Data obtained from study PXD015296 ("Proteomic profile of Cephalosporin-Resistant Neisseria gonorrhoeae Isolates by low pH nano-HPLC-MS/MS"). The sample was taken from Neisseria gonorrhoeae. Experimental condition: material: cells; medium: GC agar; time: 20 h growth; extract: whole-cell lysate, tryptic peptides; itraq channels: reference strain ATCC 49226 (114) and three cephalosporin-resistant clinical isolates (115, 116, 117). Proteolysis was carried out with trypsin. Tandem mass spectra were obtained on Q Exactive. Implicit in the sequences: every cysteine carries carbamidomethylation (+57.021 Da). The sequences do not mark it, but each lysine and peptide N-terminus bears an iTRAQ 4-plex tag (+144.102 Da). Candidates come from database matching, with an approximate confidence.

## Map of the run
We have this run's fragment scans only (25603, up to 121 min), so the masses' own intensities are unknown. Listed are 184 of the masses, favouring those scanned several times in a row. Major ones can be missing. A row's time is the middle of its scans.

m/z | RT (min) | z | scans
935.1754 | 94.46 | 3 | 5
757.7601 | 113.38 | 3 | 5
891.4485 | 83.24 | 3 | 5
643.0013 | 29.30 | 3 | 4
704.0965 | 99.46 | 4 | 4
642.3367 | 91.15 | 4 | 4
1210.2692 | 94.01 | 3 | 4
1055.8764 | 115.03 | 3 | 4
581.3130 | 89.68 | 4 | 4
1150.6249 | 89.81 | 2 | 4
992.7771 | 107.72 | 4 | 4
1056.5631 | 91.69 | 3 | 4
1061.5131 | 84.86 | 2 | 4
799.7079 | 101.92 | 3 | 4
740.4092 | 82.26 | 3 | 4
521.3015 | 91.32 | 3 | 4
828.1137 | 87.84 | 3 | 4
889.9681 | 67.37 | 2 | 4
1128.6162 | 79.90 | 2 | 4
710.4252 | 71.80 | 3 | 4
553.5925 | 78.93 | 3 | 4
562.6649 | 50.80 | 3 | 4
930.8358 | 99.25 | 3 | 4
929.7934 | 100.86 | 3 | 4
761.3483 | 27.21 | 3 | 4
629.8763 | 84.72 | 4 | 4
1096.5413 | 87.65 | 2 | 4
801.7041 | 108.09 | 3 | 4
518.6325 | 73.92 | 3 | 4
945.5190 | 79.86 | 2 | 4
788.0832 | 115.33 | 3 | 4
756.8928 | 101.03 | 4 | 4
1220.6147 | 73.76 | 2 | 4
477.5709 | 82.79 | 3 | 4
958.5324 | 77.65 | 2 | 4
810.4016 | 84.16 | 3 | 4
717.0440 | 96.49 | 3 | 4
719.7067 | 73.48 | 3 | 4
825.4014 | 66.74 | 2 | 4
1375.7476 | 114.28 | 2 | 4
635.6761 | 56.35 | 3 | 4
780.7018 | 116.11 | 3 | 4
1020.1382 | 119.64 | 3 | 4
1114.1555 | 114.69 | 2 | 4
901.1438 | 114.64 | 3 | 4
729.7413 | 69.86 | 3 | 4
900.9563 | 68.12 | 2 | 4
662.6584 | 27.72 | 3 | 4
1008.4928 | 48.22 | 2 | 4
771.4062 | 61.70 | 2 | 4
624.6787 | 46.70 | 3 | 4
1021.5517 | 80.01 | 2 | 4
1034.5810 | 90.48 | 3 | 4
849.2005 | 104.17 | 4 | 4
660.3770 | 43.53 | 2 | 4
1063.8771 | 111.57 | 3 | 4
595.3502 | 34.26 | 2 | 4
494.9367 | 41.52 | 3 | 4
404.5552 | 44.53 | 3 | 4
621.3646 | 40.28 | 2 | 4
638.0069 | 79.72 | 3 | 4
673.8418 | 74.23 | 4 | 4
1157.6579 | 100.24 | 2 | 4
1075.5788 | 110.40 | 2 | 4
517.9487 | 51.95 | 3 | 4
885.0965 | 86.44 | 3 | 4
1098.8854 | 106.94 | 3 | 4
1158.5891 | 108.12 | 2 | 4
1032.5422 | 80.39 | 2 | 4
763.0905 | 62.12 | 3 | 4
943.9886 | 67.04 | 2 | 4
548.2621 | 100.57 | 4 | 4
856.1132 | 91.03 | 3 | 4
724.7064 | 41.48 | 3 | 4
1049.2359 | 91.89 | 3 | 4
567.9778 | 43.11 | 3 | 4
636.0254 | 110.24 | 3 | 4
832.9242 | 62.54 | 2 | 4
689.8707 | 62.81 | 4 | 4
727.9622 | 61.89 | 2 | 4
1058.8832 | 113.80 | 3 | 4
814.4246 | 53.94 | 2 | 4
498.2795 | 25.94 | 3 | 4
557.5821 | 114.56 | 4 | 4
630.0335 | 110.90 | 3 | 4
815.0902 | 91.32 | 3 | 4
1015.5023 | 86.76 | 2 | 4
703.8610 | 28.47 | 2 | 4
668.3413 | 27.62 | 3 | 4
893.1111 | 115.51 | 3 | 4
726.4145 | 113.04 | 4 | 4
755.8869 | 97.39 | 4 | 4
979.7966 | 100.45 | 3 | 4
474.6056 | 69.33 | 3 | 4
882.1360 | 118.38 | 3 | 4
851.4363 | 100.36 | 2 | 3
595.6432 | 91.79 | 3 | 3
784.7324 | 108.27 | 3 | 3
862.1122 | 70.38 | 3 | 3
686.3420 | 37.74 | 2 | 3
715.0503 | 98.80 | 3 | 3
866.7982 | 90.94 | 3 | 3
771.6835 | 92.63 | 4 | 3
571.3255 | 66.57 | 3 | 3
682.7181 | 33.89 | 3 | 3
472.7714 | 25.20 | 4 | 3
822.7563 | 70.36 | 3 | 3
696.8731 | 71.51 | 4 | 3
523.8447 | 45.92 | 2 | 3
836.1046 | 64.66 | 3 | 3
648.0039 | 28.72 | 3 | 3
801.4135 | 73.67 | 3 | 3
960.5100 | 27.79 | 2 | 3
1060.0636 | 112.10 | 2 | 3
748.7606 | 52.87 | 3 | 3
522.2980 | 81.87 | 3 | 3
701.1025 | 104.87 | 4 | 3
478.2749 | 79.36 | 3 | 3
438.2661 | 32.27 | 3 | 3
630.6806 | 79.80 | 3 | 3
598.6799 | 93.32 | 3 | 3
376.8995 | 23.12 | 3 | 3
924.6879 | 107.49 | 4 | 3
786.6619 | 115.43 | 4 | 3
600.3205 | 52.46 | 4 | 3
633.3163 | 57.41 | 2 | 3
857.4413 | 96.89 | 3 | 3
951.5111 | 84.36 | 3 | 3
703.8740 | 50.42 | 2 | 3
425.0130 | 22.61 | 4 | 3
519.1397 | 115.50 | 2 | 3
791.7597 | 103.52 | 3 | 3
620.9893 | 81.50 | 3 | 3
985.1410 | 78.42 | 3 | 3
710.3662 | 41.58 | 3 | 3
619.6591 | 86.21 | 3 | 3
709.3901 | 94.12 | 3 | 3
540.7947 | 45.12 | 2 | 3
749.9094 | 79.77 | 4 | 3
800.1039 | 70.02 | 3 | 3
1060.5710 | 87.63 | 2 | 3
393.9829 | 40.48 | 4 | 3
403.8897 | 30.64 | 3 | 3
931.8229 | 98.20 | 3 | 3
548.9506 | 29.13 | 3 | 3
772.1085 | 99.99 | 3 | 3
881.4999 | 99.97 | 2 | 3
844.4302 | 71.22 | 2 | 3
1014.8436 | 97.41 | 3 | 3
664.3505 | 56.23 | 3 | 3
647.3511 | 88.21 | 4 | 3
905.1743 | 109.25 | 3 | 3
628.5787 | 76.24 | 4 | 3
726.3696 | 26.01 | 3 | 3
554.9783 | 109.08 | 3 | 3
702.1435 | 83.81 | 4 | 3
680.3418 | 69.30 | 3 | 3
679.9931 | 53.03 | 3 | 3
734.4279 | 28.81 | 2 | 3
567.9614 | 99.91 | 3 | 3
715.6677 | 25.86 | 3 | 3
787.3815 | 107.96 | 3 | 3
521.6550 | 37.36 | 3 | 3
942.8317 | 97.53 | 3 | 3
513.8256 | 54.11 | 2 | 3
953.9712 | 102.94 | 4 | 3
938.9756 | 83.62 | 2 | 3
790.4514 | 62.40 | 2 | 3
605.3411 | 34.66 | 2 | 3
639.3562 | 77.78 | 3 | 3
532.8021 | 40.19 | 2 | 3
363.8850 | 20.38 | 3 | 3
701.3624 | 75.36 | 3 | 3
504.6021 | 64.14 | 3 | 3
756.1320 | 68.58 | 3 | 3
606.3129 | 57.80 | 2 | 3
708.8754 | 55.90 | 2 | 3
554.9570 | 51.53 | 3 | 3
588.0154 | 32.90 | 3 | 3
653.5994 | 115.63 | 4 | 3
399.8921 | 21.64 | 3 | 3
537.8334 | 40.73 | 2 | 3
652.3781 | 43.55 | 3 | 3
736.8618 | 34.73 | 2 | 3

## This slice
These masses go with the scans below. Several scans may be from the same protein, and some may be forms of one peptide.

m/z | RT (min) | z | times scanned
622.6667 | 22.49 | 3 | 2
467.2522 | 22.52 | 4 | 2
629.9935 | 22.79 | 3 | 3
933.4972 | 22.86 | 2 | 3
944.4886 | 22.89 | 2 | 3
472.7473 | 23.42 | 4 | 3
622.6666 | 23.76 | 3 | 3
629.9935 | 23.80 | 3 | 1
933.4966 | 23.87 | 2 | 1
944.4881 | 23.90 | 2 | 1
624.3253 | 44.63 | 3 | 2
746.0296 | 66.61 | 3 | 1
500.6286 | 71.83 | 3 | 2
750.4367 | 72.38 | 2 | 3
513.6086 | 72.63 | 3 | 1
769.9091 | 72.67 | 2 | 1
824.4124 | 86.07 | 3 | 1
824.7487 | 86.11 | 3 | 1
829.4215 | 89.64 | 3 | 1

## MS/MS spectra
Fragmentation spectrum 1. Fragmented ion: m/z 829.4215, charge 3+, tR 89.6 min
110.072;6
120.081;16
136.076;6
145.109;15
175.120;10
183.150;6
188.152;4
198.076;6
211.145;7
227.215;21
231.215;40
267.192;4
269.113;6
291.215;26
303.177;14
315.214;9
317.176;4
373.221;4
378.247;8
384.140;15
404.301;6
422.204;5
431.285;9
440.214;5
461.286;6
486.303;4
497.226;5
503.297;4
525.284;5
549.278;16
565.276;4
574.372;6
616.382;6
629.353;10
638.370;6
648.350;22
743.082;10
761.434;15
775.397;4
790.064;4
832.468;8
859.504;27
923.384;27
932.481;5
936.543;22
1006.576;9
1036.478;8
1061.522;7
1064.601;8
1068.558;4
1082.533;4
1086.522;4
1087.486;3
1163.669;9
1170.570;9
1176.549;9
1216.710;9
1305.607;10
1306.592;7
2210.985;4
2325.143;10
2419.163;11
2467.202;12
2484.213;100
Putative peptide: LGSTLSNDEDEITETVLM[+15.9949]SK [secure, 99%]
Identified fragments:
cleaved tag: 145.11
y1: 291.22
b2: 315.21
y2: 378.25
y3-CH4SO: 461.29
b4: 503.30
y3: 525.28
y4-CH4SO: 574.37
b5: 616.38
y4: 638.37
b8: 932.48
b9: 1061.52
y18^2+: 1086.52
b10: 1176.55
b11: 1305.61

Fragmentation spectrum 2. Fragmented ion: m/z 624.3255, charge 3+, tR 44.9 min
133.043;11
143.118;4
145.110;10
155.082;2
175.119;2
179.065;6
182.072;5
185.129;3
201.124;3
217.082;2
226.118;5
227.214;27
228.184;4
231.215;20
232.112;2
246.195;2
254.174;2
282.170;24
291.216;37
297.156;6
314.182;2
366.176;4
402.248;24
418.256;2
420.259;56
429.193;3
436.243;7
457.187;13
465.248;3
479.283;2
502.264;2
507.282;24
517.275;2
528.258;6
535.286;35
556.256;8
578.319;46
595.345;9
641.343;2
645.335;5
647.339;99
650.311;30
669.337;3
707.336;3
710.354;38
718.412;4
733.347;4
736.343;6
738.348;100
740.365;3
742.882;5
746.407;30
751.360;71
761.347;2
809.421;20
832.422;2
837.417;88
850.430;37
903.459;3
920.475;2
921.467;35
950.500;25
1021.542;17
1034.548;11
Putative peptide: HPGAACVLAVTDDEK [secure, 99%]
Identified fragments:
Imm-C(cam): 133.04
cleaved tag: 145.11
PG internal: 155.08
LA internal: 185.13
VT internal: 201.12
TD internal: 217.08
PGA internal: 226.12
a1: 254.17
b1: 282.17
y1: 291.22
PGAA internal: 297.16
y2-H2O: 402.25
y2: 420.26
b3: 436.24
PGAAC internal: 457.19
a4: 479.28
b9-H2O^2+: 502.26
b4: 507.28
y3-H2O: 517.28
y3: 535.29
PGAACV internal: 556.26
b5: 578.32
y4: 650.31
a6: 710.35
y5-H2O: 733.35
b6: 738.35
y5: 751.36
a7: 809.42
y6-H2O: 832.42
b7: 837.42
y6: 850.43
y7-H2O: 903.46
y7: 921.47
b8: 950.50
b9: 1021.54
y8: 1034.55

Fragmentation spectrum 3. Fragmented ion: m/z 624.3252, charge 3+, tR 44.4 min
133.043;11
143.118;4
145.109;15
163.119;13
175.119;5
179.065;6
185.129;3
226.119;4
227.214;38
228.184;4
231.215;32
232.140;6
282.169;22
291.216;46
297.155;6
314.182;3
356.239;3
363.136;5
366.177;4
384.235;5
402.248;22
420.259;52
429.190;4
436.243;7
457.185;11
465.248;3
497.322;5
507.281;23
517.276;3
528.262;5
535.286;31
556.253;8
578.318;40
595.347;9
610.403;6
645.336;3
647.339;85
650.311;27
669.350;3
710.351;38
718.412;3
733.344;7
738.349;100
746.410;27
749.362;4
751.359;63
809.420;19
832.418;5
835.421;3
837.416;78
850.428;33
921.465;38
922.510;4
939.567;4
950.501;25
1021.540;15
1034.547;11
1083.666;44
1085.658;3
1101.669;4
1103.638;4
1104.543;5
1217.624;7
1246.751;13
Same precursor as scan 2. Shared peaks include that scan's y1, y2, y3, y4, y5, y6, y7 and y8.
Putative peptide: HPGAACVLAVTDDEK [secure, 99%]
Identified fragments:
Imm-C(cam): 133.04
cleaved tag: 145.11
LA internal: 185.13
PGA internal: 226.12
b1: 282.17
y1: 291.22
PGAA internal: 297.16
y2-H2O: 402.25
y2: 420.26
b3: 436.24
PGAAC internal: 457.19
b4: 507.28
y3-H2O: 517.28
y3: 535.29
PGAACV internal: 556.25
b5: 578.32
y4: 650.31
a6: 710.35
y5-H2O: 733.34
b6: 738.35
y5: 751.36
a7: 809.42
y6-H2O: 832.42
b7: 837.42
y6: 850.43
y7: 921.47
a8: 922.51
b8: 950.50
b9: 1021.54
y8: 1034.55

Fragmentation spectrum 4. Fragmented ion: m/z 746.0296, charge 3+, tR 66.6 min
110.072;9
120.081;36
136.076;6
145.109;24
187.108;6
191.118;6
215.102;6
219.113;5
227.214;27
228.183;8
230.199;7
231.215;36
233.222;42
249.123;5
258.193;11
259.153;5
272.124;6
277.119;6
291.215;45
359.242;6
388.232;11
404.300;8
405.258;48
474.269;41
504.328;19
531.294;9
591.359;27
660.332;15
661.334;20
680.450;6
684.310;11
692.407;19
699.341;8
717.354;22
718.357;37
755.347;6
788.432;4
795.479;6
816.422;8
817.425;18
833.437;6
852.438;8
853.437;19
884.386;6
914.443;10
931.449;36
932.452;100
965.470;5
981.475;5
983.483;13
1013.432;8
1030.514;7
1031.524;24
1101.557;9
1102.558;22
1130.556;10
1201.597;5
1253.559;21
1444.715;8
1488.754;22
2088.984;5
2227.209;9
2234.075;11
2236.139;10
Putative peptide: NFYDAEEYHQDYLIK [probable, 90%]
Identified fragments:
Imm-H: 110.07
Imm-F: 120.08
Imm-Y: 136.08
cleaved tag: 145.11
b1: 259.15
y1: 291.22
y2: 404.30
y4: 680.45
b4: 684.31
b5: 755.35
y5: 795.48
b6: 884.39
b7: 1013.43

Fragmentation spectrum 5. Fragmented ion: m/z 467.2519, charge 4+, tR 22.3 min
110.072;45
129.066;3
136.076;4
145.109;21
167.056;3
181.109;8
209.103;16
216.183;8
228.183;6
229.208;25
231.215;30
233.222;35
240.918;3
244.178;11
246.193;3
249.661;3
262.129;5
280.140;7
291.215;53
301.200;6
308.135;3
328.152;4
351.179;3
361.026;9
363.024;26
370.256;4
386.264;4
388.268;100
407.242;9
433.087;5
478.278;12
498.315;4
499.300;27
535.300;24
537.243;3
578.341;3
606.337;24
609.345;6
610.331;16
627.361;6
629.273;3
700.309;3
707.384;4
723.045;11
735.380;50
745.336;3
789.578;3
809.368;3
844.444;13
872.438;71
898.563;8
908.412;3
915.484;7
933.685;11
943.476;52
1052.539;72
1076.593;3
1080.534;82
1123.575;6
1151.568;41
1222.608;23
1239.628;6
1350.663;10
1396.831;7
Putative peptide: VYAGAEHAHAAQQPK [secure, 99%]
Identified fragments:
Imm-H: 110.07
AG internal: 129.07
Imm-Y: 136.08
cleaved tag: 145.11
HA-CO internal: 181.11
HA internal: 209.10
a1: 216.18
b1: 244.18
AHA internal: 280.14
y1: 291.22
AHAA internal: 351.18
y2-H2O: 370.26
y2: 388.27
b2: 407.24
b3: 478.28
y3-H2O: 498.32
y3-NH3: 499.30
b4: 535.30
a5: 578.34
b5: 606.34
y4-NH3: 627.36
a6: 707.38
b6: 735.38
a7: 844.44
b7: 872.44
a8: 915.48
b8: 943.48
a9: 1052.54
b9: 1080.53
a10: 1123.58
b10: 1151.57
b11: 1222.61
b12: 1350.66

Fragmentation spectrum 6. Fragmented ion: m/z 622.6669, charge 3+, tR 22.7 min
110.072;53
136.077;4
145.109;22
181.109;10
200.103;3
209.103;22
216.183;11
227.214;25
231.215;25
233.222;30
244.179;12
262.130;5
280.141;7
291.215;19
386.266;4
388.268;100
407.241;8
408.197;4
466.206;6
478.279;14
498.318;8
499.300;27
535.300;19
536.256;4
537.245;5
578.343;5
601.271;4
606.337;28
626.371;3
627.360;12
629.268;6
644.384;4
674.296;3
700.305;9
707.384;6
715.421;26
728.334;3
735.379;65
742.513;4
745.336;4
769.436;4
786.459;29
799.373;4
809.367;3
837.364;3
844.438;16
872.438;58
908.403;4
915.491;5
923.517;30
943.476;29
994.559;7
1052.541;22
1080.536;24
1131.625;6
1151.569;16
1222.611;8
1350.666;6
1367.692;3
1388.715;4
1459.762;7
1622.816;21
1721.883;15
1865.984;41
Same neutral mass as scan 5, in a different charge state and at about the same time. The peaks in common include that scan's b7, b8, b9, b10, b11, b12, y1 and y2.
Putative peptide: VYAGAEHAHAAQQPK [secure, 99%]
Identified fragments:
Imm-H: 110.07
Imm-Y: 136.08
cleaved tag: 145.11
HA-CO internal: 181.11
AQ internal: 200.10
HA internal: 209.10
a1: 216.18
b1: 244.18
AHA internal: 280.14
y1: 291.22
y2: 388.27
b2: 407.24
HAAQ internal: 408.20
b3: 478.28
y3-H2O: 498.32
y3-NH3: 499.30
b4: 535.30
a5: 578.34
b5: 606.34
y4-H2O: 626.37
y4-NH3: 627.36
y4: 644.38
a6: 707.38
y5: 715.42
b6: 735.38
y6-NH3: 769.44
y6: 786.46
a7: 844.44
b7: 872.44
y7: 923.52
b8: 943.48
y8: 994.56
a9: 1052.54
b9: 1080.54
b10: 1151.57
b11: 1222.61
b12: 1350.67
y12: 1388.72
y13: 1459.76
y14: 1622.82
p: 1865.98

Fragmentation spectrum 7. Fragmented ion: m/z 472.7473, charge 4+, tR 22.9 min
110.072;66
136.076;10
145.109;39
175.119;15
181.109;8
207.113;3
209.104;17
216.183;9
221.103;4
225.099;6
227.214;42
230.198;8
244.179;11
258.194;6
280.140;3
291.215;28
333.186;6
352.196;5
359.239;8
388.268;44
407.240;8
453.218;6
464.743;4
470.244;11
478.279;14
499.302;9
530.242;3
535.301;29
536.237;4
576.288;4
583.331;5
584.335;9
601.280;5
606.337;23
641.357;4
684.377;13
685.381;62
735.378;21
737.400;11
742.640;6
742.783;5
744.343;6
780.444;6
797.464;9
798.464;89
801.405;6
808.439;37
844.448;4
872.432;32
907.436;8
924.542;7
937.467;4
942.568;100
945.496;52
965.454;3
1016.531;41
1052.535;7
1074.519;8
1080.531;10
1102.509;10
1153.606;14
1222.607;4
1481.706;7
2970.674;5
Putative peptide: none found

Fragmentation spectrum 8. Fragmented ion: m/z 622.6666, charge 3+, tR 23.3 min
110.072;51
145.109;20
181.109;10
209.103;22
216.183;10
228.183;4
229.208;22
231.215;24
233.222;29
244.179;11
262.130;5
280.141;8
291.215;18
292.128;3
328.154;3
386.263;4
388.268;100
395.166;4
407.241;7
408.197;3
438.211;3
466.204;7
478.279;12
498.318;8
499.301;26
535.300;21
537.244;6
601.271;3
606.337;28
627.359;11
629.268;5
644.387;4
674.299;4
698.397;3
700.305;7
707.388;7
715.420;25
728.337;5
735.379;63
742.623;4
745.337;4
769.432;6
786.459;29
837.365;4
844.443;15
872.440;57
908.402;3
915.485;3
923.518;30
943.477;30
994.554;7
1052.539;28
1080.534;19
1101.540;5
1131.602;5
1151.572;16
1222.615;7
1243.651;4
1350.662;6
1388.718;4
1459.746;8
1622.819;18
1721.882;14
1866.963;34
Same neutral mass as scan 5, in a different charge state. Recurring here: scan 5's b7, b8, b9, b10, b11, b12, y1 and y2.
Putative peptide: VYAGAEHAHAAQQPK [secure, 99%]
Identified fragments:
Imm-H: 110.07
cleaved tag: 145.11
HA-CO internal: 181.11
HA internal: 209.10
a1: 216.18
b1: 244.18
AHA internal: 280.14
y1: 291.22
YAG internal: 292.13
y2: 388.27
GAEH internal: 395.17
b2: 407.24
HAAQ internal: 408.20
b3: 478.28
y3-H2O: 498.32
y3-NH3: 499.30
b4: 535.30
b5: 606.34
y4-NH3: 627.36
y4: 644.39
y5-NH3: 698.40
a6: 707.39
y5: 715.42
b6: 735.38
y6-NH3: 769.43
y6: 786.46
a7: 844.44
b7: 872.44
a8: 915.49
y7: 923.52
b8: 943.48
y8: 994.55
a9: 1052.54
b9: 1080.53
b10: 1151.57
b11: 1222.62
b12: 1350.66
y12: 1388.72
y13: 1459.75
y14: 1622.82

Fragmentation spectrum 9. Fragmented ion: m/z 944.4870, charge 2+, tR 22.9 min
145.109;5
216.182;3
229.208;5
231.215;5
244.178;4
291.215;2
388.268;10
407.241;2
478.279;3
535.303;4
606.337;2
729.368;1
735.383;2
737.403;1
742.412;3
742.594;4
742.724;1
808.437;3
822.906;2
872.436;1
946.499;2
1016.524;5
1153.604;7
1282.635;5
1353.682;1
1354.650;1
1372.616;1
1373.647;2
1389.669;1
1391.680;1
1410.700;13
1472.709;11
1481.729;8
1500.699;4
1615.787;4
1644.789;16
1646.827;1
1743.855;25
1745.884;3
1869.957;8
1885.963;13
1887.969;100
Putative peptide: not identified

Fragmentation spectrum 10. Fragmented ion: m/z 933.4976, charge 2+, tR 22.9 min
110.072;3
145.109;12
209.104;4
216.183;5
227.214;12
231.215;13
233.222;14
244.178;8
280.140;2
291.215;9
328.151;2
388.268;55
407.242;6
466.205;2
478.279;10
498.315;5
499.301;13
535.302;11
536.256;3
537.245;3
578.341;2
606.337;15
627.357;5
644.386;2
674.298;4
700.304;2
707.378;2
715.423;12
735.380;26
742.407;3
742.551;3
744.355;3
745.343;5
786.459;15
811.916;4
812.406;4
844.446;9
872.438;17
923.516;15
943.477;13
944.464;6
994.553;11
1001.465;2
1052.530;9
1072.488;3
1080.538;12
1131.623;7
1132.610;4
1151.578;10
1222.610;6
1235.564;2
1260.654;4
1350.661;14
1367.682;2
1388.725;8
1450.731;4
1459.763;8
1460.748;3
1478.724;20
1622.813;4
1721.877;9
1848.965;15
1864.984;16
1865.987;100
Same neutral mass as scan 6, at another charge and at about the same time. The peaks in common include that scan's y4, y5, y6, y7, y8, y12, y13 and y14.
Putative peptide: VYAGAEHAHAAQQPK [secure, 99%]
Identified fragments:
Imm-H: 110.07
cleaved tag: 145.11
HA internal: 209.10
a1: 216.18
b1: 244.18
AHA internal: 280.14
y1: 291.22
y2: 388.27
b2: 407.24
b3: 478.28
y3-H2O: 498.32
y3-NH3: 499.30
b4: 535.30
a5: 578.34
b5: 606.34
y4-NH3: 627.36
y4: 644.39
y5: 715.42
b6: 735.38
y6: 786.46
y14^2+: 811.92
a7: 844.45
b7: 872.44
y7: 923.52
b8: 943.48
y8: 994.55
b9: 1080.54
y9: 1131.62
b10: 1151.58
b11: 1222.61
y10: 1260.65
b12: 1350.66
y12: 1388.73
a13: 1450.73
y13: 1459.76
b13: 1478.72
y14: 1622.81
p: 1865.99

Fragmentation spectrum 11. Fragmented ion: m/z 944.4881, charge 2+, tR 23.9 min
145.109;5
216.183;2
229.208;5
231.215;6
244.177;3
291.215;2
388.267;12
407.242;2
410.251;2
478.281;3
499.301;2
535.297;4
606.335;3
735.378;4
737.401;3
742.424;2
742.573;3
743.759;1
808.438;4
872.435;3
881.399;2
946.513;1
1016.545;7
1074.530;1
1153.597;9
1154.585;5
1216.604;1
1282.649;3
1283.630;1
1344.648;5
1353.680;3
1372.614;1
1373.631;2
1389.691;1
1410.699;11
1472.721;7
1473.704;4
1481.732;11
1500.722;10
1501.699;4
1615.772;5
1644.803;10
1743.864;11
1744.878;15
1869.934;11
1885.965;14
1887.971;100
Putative peptide: unassigned

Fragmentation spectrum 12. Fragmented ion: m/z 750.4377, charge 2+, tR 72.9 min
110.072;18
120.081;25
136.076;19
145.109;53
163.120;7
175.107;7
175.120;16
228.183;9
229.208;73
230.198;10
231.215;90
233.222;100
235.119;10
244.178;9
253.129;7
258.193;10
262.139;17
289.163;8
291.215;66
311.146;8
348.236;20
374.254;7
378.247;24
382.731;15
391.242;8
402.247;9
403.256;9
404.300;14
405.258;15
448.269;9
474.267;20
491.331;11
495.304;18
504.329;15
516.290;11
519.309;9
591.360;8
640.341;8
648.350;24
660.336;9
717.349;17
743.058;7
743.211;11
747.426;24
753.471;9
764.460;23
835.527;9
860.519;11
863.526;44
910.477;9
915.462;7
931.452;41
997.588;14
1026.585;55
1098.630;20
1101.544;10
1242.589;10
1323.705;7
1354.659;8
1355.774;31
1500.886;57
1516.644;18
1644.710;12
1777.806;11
Putative peptide: GSINEAQALALIR [probable, 90%]
Identified fragments:
cleaved tag: 145.11
y1: 175.12
b2: 289.16
a3: 374.25
b3: 402.25
b4: 516.29
b8: 915.46
y10: 1098.63

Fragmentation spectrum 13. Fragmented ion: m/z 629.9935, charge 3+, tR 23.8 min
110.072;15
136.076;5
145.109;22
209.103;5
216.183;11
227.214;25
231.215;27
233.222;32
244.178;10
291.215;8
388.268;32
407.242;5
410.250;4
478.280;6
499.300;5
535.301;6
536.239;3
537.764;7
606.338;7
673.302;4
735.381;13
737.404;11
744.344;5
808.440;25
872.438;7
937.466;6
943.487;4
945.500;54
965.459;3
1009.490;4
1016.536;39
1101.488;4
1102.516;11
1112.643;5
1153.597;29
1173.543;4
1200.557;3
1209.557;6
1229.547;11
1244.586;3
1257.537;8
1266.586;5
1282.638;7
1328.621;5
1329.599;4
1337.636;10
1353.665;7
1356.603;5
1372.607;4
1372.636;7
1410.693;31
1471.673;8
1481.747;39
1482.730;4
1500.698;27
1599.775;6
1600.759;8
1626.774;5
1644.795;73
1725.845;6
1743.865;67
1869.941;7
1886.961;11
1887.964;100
Putative peptide: not identified

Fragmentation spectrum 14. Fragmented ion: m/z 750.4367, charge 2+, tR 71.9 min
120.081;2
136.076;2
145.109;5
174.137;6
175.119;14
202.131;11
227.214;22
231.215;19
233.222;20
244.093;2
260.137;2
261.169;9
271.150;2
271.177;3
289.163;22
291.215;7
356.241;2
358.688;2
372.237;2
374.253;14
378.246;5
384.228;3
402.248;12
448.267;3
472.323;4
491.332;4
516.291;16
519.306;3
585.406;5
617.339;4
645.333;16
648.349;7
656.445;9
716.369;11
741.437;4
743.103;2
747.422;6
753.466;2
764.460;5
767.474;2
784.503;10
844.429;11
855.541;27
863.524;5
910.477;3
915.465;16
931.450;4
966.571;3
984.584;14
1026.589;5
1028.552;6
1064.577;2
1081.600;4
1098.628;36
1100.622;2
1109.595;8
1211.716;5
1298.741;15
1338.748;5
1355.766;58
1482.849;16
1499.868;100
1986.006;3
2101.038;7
The same precursor as scan 12. The peaks in common include scan 12's b2, b3, b4, b8, y1 and y10.
Putative peptide: GSINEAQALALIR [secure, 99%]
Identified fragments:
cleaved tag: 145.11
a1: 174.14
y1: 175.12
b1: 202.13
NE internal: 244.09
a2: 261.17
b2-H2O: 271.15
y2-NH3: 271.18
b2: 289.16
a3: 374.25
b3: 402.25
y4: 472.32
b4: 516.29
y5: 585.41
a5: 617.34
b5: 645.33
y6: 656.45
b6: 716.37
p-H2O^2+: 741.44
y7-NH3: 767.47
y7: 784.50
b7: 844.43
y8: 855.54
b8: 915.47
y9-H2O: 966.57
y9: 984.58
b9: 1028.55
y10-NH3: 1081.60
y10: 1098.63
y11: 1211.72
y12: 1298.74
p: 1499.87

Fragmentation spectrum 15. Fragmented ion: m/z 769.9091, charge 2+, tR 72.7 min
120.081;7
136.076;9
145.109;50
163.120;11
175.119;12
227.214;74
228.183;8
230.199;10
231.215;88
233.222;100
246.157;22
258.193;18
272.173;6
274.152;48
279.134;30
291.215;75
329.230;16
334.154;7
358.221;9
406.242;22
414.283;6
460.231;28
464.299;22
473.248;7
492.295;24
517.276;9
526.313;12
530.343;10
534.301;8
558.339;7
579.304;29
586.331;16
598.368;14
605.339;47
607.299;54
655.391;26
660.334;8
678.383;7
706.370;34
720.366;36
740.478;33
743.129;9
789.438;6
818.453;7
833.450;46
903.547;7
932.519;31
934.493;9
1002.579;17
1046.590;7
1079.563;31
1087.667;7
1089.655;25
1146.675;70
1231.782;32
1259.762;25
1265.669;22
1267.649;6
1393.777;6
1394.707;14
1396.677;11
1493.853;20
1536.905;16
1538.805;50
Putative peptide: EWFVIDAQDK [secure, 99%]
Identified fragments:
Imm-F: 120.08
cleaved tag: 145.11
a1: 246.16
b1: 274.15
y1: 291.22
y2: 406.24
b2: 460.23
y3-NH3: 517.28
y3: 534.30
a3: 579.30
y4: 605.34
b3: 607.30
b4: 706.37
y5: 720.37
y6: 833.45
y7: 932.52
y9: 1265.67
p: 1538.81

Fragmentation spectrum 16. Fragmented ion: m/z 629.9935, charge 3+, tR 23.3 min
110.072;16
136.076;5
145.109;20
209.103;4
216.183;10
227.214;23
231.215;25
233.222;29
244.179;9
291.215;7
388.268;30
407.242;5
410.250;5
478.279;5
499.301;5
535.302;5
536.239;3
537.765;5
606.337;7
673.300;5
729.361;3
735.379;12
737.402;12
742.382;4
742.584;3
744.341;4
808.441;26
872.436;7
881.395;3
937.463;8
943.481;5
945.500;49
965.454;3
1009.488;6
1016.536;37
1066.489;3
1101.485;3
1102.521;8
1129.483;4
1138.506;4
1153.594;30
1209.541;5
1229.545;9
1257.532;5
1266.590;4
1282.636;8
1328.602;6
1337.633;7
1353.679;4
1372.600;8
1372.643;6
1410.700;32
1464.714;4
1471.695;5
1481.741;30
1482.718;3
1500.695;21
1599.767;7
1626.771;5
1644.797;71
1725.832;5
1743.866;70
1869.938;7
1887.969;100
Putative peptide: unknown

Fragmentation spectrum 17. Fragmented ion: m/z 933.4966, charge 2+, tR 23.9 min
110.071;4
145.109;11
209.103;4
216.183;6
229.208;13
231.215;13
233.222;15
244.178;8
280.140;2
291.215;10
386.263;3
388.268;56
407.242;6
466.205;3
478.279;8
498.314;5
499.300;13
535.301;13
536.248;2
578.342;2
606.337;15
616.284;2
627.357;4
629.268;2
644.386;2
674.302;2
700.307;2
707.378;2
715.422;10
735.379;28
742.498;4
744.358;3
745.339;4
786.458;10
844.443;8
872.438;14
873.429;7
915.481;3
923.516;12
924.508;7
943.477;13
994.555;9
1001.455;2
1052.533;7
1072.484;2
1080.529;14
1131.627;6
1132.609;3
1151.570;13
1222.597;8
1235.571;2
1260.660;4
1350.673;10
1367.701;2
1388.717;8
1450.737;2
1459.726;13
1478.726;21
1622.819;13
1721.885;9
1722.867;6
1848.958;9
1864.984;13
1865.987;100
Same neutral mass as scan 5, in a different charge state, but 2 min later. Shared peaks include that scan's b6, b7, b8, b9, b10, b12, y1 and y2.
Putative peptide: VYAGAEHAHAAQQPK [secure, 99%]
Identified fragments:
Imm-H: 110.07
cleaved tag: 145.11
HA internal: 209.10
a1: 216.18
b1: 244.18
AHA internal: 280.14
y1: 291.22
y2: 388.27
b2: 407.24
b3: 478.28
y3-H2O: 498.31
y3-NH3: 499.30
b4: 535.30
a5: 578.34
b5: 606.34
y4-NH3: 627.36
y4: 644.39
y5: 715.42
b6: 735.38
y6: 786.46
a7: 844.44
b7: 872.44
a8: 915.48
y7: 923.52
b8: 943.48
y8: 994.56
b9: 1080.53
y9: 1131.63
b10: 1151.57
y10: 1260.66
b12: 1350.67
y12: 1388.72
a13: 1450.74
b13: 1478.73
y14: 1622.82
p: 1865.99

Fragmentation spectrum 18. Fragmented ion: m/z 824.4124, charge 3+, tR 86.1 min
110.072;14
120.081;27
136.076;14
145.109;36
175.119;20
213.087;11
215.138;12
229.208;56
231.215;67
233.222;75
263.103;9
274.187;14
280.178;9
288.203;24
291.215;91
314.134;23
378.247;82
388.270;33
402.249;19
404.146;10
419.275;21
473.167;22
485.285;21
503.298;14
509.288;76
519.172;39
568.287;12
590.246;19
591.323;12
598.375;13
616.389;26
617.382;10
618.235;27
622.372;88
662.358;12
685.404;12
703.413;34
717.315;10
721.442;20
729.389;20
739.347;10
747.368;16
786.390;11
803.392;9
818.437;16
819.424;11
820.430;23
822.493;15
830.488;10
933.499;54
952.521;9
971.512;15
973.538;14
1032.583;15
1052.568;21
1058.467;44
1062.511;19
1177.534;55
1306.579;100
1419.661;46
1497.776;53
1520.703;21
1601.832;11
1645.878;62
Compared with scan 1, this peptide measures about 15.03 Da lighter. Recurring here: scan 1's b4, y1 and y2.
Putative peptide: LGSTLSN[+0.9840]DEDEITETVLMSK [secure, 99%]
Identified fragments:
cleaved tag: 145.11
TL internal: 215.14
y1-NH3: 274.19
y1: 291.22
y2: 378.25
b3: 402.25
b4-H2O: 485.29
b4: 503.30
y3: 509.29
b5-H2O: 598.38
y4: 622.37
b6-H2O: 685.40
b6: 703.41
y5: 721.44
b7: 818.44
y6: 822.49
y8: 1052.57
b9: 1062.51
b10: 1177.53
b11: 1306.58
b12: 1419.66
b13: 1520.70

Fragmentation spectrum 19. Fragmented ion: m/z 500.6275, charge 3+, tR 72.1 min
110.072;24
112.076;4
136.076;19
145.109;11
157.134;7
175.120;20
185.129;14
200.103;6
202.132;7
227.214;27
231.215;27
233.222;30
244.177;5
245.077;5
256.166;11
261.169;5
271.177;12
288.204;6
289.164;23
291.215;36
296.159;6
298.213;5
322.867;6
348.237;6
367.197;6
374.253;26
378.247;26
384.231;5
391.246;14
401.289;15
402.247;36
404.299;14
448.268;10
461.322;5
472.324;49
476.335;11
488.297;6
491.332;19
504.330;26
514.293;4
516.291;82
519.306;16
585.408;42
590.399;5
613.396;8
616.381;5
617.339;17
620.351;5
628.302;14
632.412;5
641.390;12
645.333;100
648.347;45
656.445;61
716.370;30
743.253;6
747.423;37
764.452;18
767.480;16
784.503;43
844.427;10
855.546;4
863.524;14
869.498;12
Same neutral mass as scan 12, in a different charge state. Shared peaks include scan 12's b2, b3, b4 and y1.
Putative peptide: GSINEAQALALIR [secure, 99%]
Identified fragments:
cleaved tag: 145.11
AL-CO internal: 157.13
y1: 175.12
AL internal: 185.13
AQ internal: 200.10
b1: 202.13
ALA internal: 256.17
a2: 261.17
y2-NH3: 271.18
y2: 288.20
b2: 289.16
LAL internal: 298.21
a3: 374.25
b3-H2O: 384.23
y3: 401.29
b3: 402.25
y4: 472.32
a4: 488.30
b4: 516.29
y5: 585.41
a5: 617.34
b5-NH3: 628.30
b5: 645.33
y6: 656.45
b6: 716.37
y7-NH3: 767.48
y7: 784.50
b7: 844.43
y8: 855.55
Apparently also in the isolation window: VFLHIDEVIK [z=3] - y1 291.22, b2 391.25, y2 404.30, b3 504.33, y4 632.41, b4 641.39, b6 869.50

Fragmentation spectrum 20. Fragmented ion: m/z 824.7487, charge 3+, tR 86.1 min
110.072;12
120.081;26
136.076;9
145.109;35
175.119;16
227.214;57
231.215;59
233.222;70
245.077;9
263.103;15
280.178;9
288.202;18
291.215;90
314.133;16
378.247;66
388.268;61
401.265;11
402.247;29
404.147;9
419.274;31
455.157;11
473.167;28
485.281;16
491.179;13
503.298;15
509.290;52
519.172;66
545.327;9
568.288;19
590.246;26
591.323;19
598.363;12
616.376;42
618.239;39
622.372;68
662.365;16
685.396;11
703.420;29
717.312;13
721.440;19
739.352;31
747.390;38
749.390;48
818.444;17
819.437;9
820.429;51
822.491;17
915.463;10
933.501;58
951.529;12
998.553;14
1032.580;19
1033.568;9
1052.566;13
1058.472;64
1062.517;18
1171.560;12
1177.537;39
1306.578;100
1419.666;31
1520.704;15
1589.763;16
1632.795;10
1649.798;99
Putative peptide: LGSTLSN[+0.9840]DEDEITETVLMSK via the M+1 peak [probable, 90%]
Identified fragments:
cleaved tag: 145.11
DE internal: 245.08
y1: 291.22
y2: 378.25
b3: 402.25
b4-H2O: 485.28
b4: 503.30
y3: 509.29
b5-H2O: 598.36
b5: 616.38
y4: 622.37
b6-H2O: 685.40
b6: 703.42
y5: 721.44
b7: 818.44
y6: 822.49
b8-H2O: 915.46
y7: 951.53
y8: 1052.57
b9: 1062.52
b10: 1177.54
b11: 1306.58
b12: 1419.67
b13: 1520.70

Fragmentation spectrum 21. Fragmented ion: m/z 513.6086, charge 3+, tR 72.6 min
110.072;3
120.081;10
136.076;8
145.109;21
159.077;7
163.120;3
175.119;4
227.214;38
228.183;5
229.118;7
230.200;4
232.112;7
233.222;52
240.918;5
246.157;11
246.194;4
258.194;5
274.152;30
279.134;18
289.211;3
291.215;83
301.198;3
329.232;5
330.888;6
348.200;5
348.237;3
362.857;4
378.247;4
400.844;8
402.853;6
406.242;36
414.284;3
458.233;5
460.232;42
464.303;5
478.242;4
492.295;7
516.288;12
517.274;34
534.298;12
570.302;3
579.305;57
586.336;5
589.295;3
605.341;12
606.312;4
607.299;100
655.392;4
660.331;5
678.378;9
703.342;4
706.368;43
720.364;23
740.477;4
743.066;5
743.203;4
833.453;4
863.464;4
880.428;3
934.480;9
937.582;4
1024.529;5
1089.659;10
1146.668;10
The same neutral mass as scan 15, in a different charge state and at about the same time. Shared peaks include that scan's b3, b4, y1, y2, y3, y4, y5 and y6.
Putative peptide: EWFVIDAQDK [secure, 99%]
Identified fragments:
Imm-F: 120.08
cleaved tag: 145.11
ID internal: 229.12
a1: 246.16
b1: 274.15
y1: 291.22
y2: 406.24
b2: 460.23
y3-H2O: 516.29
y3-NH3: 517.27
y3: 534.30
a3: 579.31
b3-H2O: 589.30
y4: 605.34
b3: 607.30
a4: 678.38
y5-NH3: 703.34
b4: 706.37
y5: 720.36
y6: 833.45
b6: 934.48

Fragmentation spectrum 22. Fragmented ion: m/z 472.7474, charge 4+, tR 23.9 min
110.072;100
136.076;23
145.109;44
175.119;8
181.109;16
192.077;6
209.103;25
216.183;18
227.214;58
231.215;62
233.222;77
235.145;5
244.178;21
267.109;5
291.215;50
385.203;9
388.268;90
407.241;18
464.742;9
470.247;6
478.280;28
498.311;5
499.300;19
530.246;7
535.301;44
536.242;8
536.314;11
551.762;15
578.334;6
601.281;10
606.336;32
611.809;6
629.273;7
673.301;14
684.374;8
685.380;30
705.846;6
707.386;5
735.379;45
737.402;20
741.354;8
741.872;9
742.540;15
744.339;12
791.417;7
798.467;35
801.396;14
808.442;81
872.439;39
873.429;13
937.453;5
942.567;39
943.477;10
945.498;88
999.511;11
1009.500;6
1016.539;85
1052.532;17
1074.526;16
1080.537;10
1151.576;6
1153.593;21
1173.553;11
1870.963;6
Putative peptide: no peptide assigned

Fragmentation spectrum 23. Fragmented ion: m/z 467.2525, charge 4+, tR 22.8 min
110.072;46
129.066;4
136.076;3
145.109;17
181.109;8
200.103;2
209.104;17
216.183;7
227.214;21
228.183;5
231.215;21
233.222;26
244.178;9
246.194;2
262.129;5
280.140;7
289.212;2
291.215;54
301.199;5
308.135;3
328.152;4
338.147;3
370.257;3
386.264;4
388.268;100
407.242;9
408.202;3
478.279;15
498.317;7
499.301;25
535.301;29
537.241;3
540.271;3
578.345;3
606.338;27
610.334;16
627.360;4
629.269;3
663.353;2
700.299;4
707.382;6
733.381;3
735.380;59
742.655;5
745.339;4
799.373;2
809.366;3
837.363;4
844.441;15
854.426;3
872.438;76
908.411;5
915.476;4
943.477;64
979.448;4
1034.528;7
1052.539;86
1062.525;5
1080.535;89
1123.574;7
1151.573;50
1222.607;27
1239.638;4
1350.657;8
Same neutral mass as scan 10, at another charge and at about the same time. The peaks in common include scan 10's b7, b8, b9, b10, b11, b12, y1 and y2.
Putative peptide: VYAGAEHAHAAQQPK [secure, 99%]
Identified fragments:
Imm-H: 110.07
AG internal: 129.07
Imm-Y: 136.08
cleaved tag: 145.11
HA-CO internal: 181.11
AQ internal: 200.10
HA internal: 209.10
a1: 216.18
b1: 244.18
AHA internal: 280.14
y1: 291.22
AEH internal: 338.15
y2-H2O: 370.26
y2: 388.27
b2: 407.24
HAAQ internal: 408.20
b3: 478.28
y3-H2O: 498.32
y3-NH3: 499.30
b4: 535.30
a5: 578.35
b5: 606.34
y4-NH3: 627.36
a6: 707.38
b6: 735.38
a7: 844.44
b7-H2O: 854.43
b7: 872.44
a8: 915.48
b8: 943.48
a9: 1052.54
b9-H2O: 1062.53
b9: 1080.54
a10: 1123.57
b10: 1151.57
b11: 1222.61
b12: 1350.66

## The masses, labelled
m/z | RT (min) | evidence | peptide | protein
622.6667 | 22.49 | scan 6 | VYAGAEHAHAAQQPK | rplM
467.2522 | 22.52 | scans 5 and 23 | VYAGAEHAHAAQQPK | rplM
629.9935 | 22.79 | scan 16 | unassigned | -
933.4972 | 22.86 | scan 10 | VYAGAEHAHAAQQPK | rplM
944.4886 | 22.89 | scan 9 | unassigned | -
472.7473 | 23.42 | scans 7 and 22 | unassigned | -
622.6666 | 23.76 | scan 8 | VYAGAEHAHAAQQPK | rplM
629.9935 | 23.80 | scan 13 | unassigned | -
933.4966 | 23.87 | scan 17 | VYAGAEHAHAAQQPK | rplM
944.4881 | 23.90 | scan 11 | unassigned | -
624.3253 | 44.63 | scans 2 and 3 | HPGAACVLAVTDDEK | nudF
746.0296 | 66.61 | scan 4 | NFYDAEEYHQDYLIK | msrAB
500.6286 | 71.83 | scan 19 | GSINEAQALALIR | msrAB
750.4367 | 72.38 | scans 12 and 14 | GSINEAQALALIR | msrAB
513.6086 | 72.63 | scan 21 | EWFVIDAQDK | rplM
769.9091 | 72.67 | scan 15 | EWFVIDAQDK | rplM
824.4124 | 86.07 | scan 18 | LGSTLSN[+0.9840]DEDEITETVLMSK | nudF
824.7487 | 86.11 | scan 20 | LGSTLSN[+0.9840]DEDEITETVLMSK via the M+1 peak | nudF
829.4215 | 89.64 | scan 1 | LGSTLSNDEDEITETVLM[+15.9949]SK | nudF

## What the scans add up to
- Scans 1, 2, 3, 18 and 20: 2 peptides of GDP-mannose pyrophosphatase (nudF, A0A1D3H3Y7). These scans cover residues 41-55 and 131-150 of its 178 residues.
- Scans 4, 12, 14 and 19: 2 peptides of Peptide methionine sulfoxide reductase MsrA/MsrB (msrAB, P14930). These scans cover residues 158-170 and 329-343 of its 522 residues.
- Scans 5, 6, 8, 10, 15, 17, 21 and 23: 2 peptides of Large ribosomal subunit protein uL13 (rplM, Q5F5A5). These scans cover residues 14-23 and 124-138 of its 143 residues.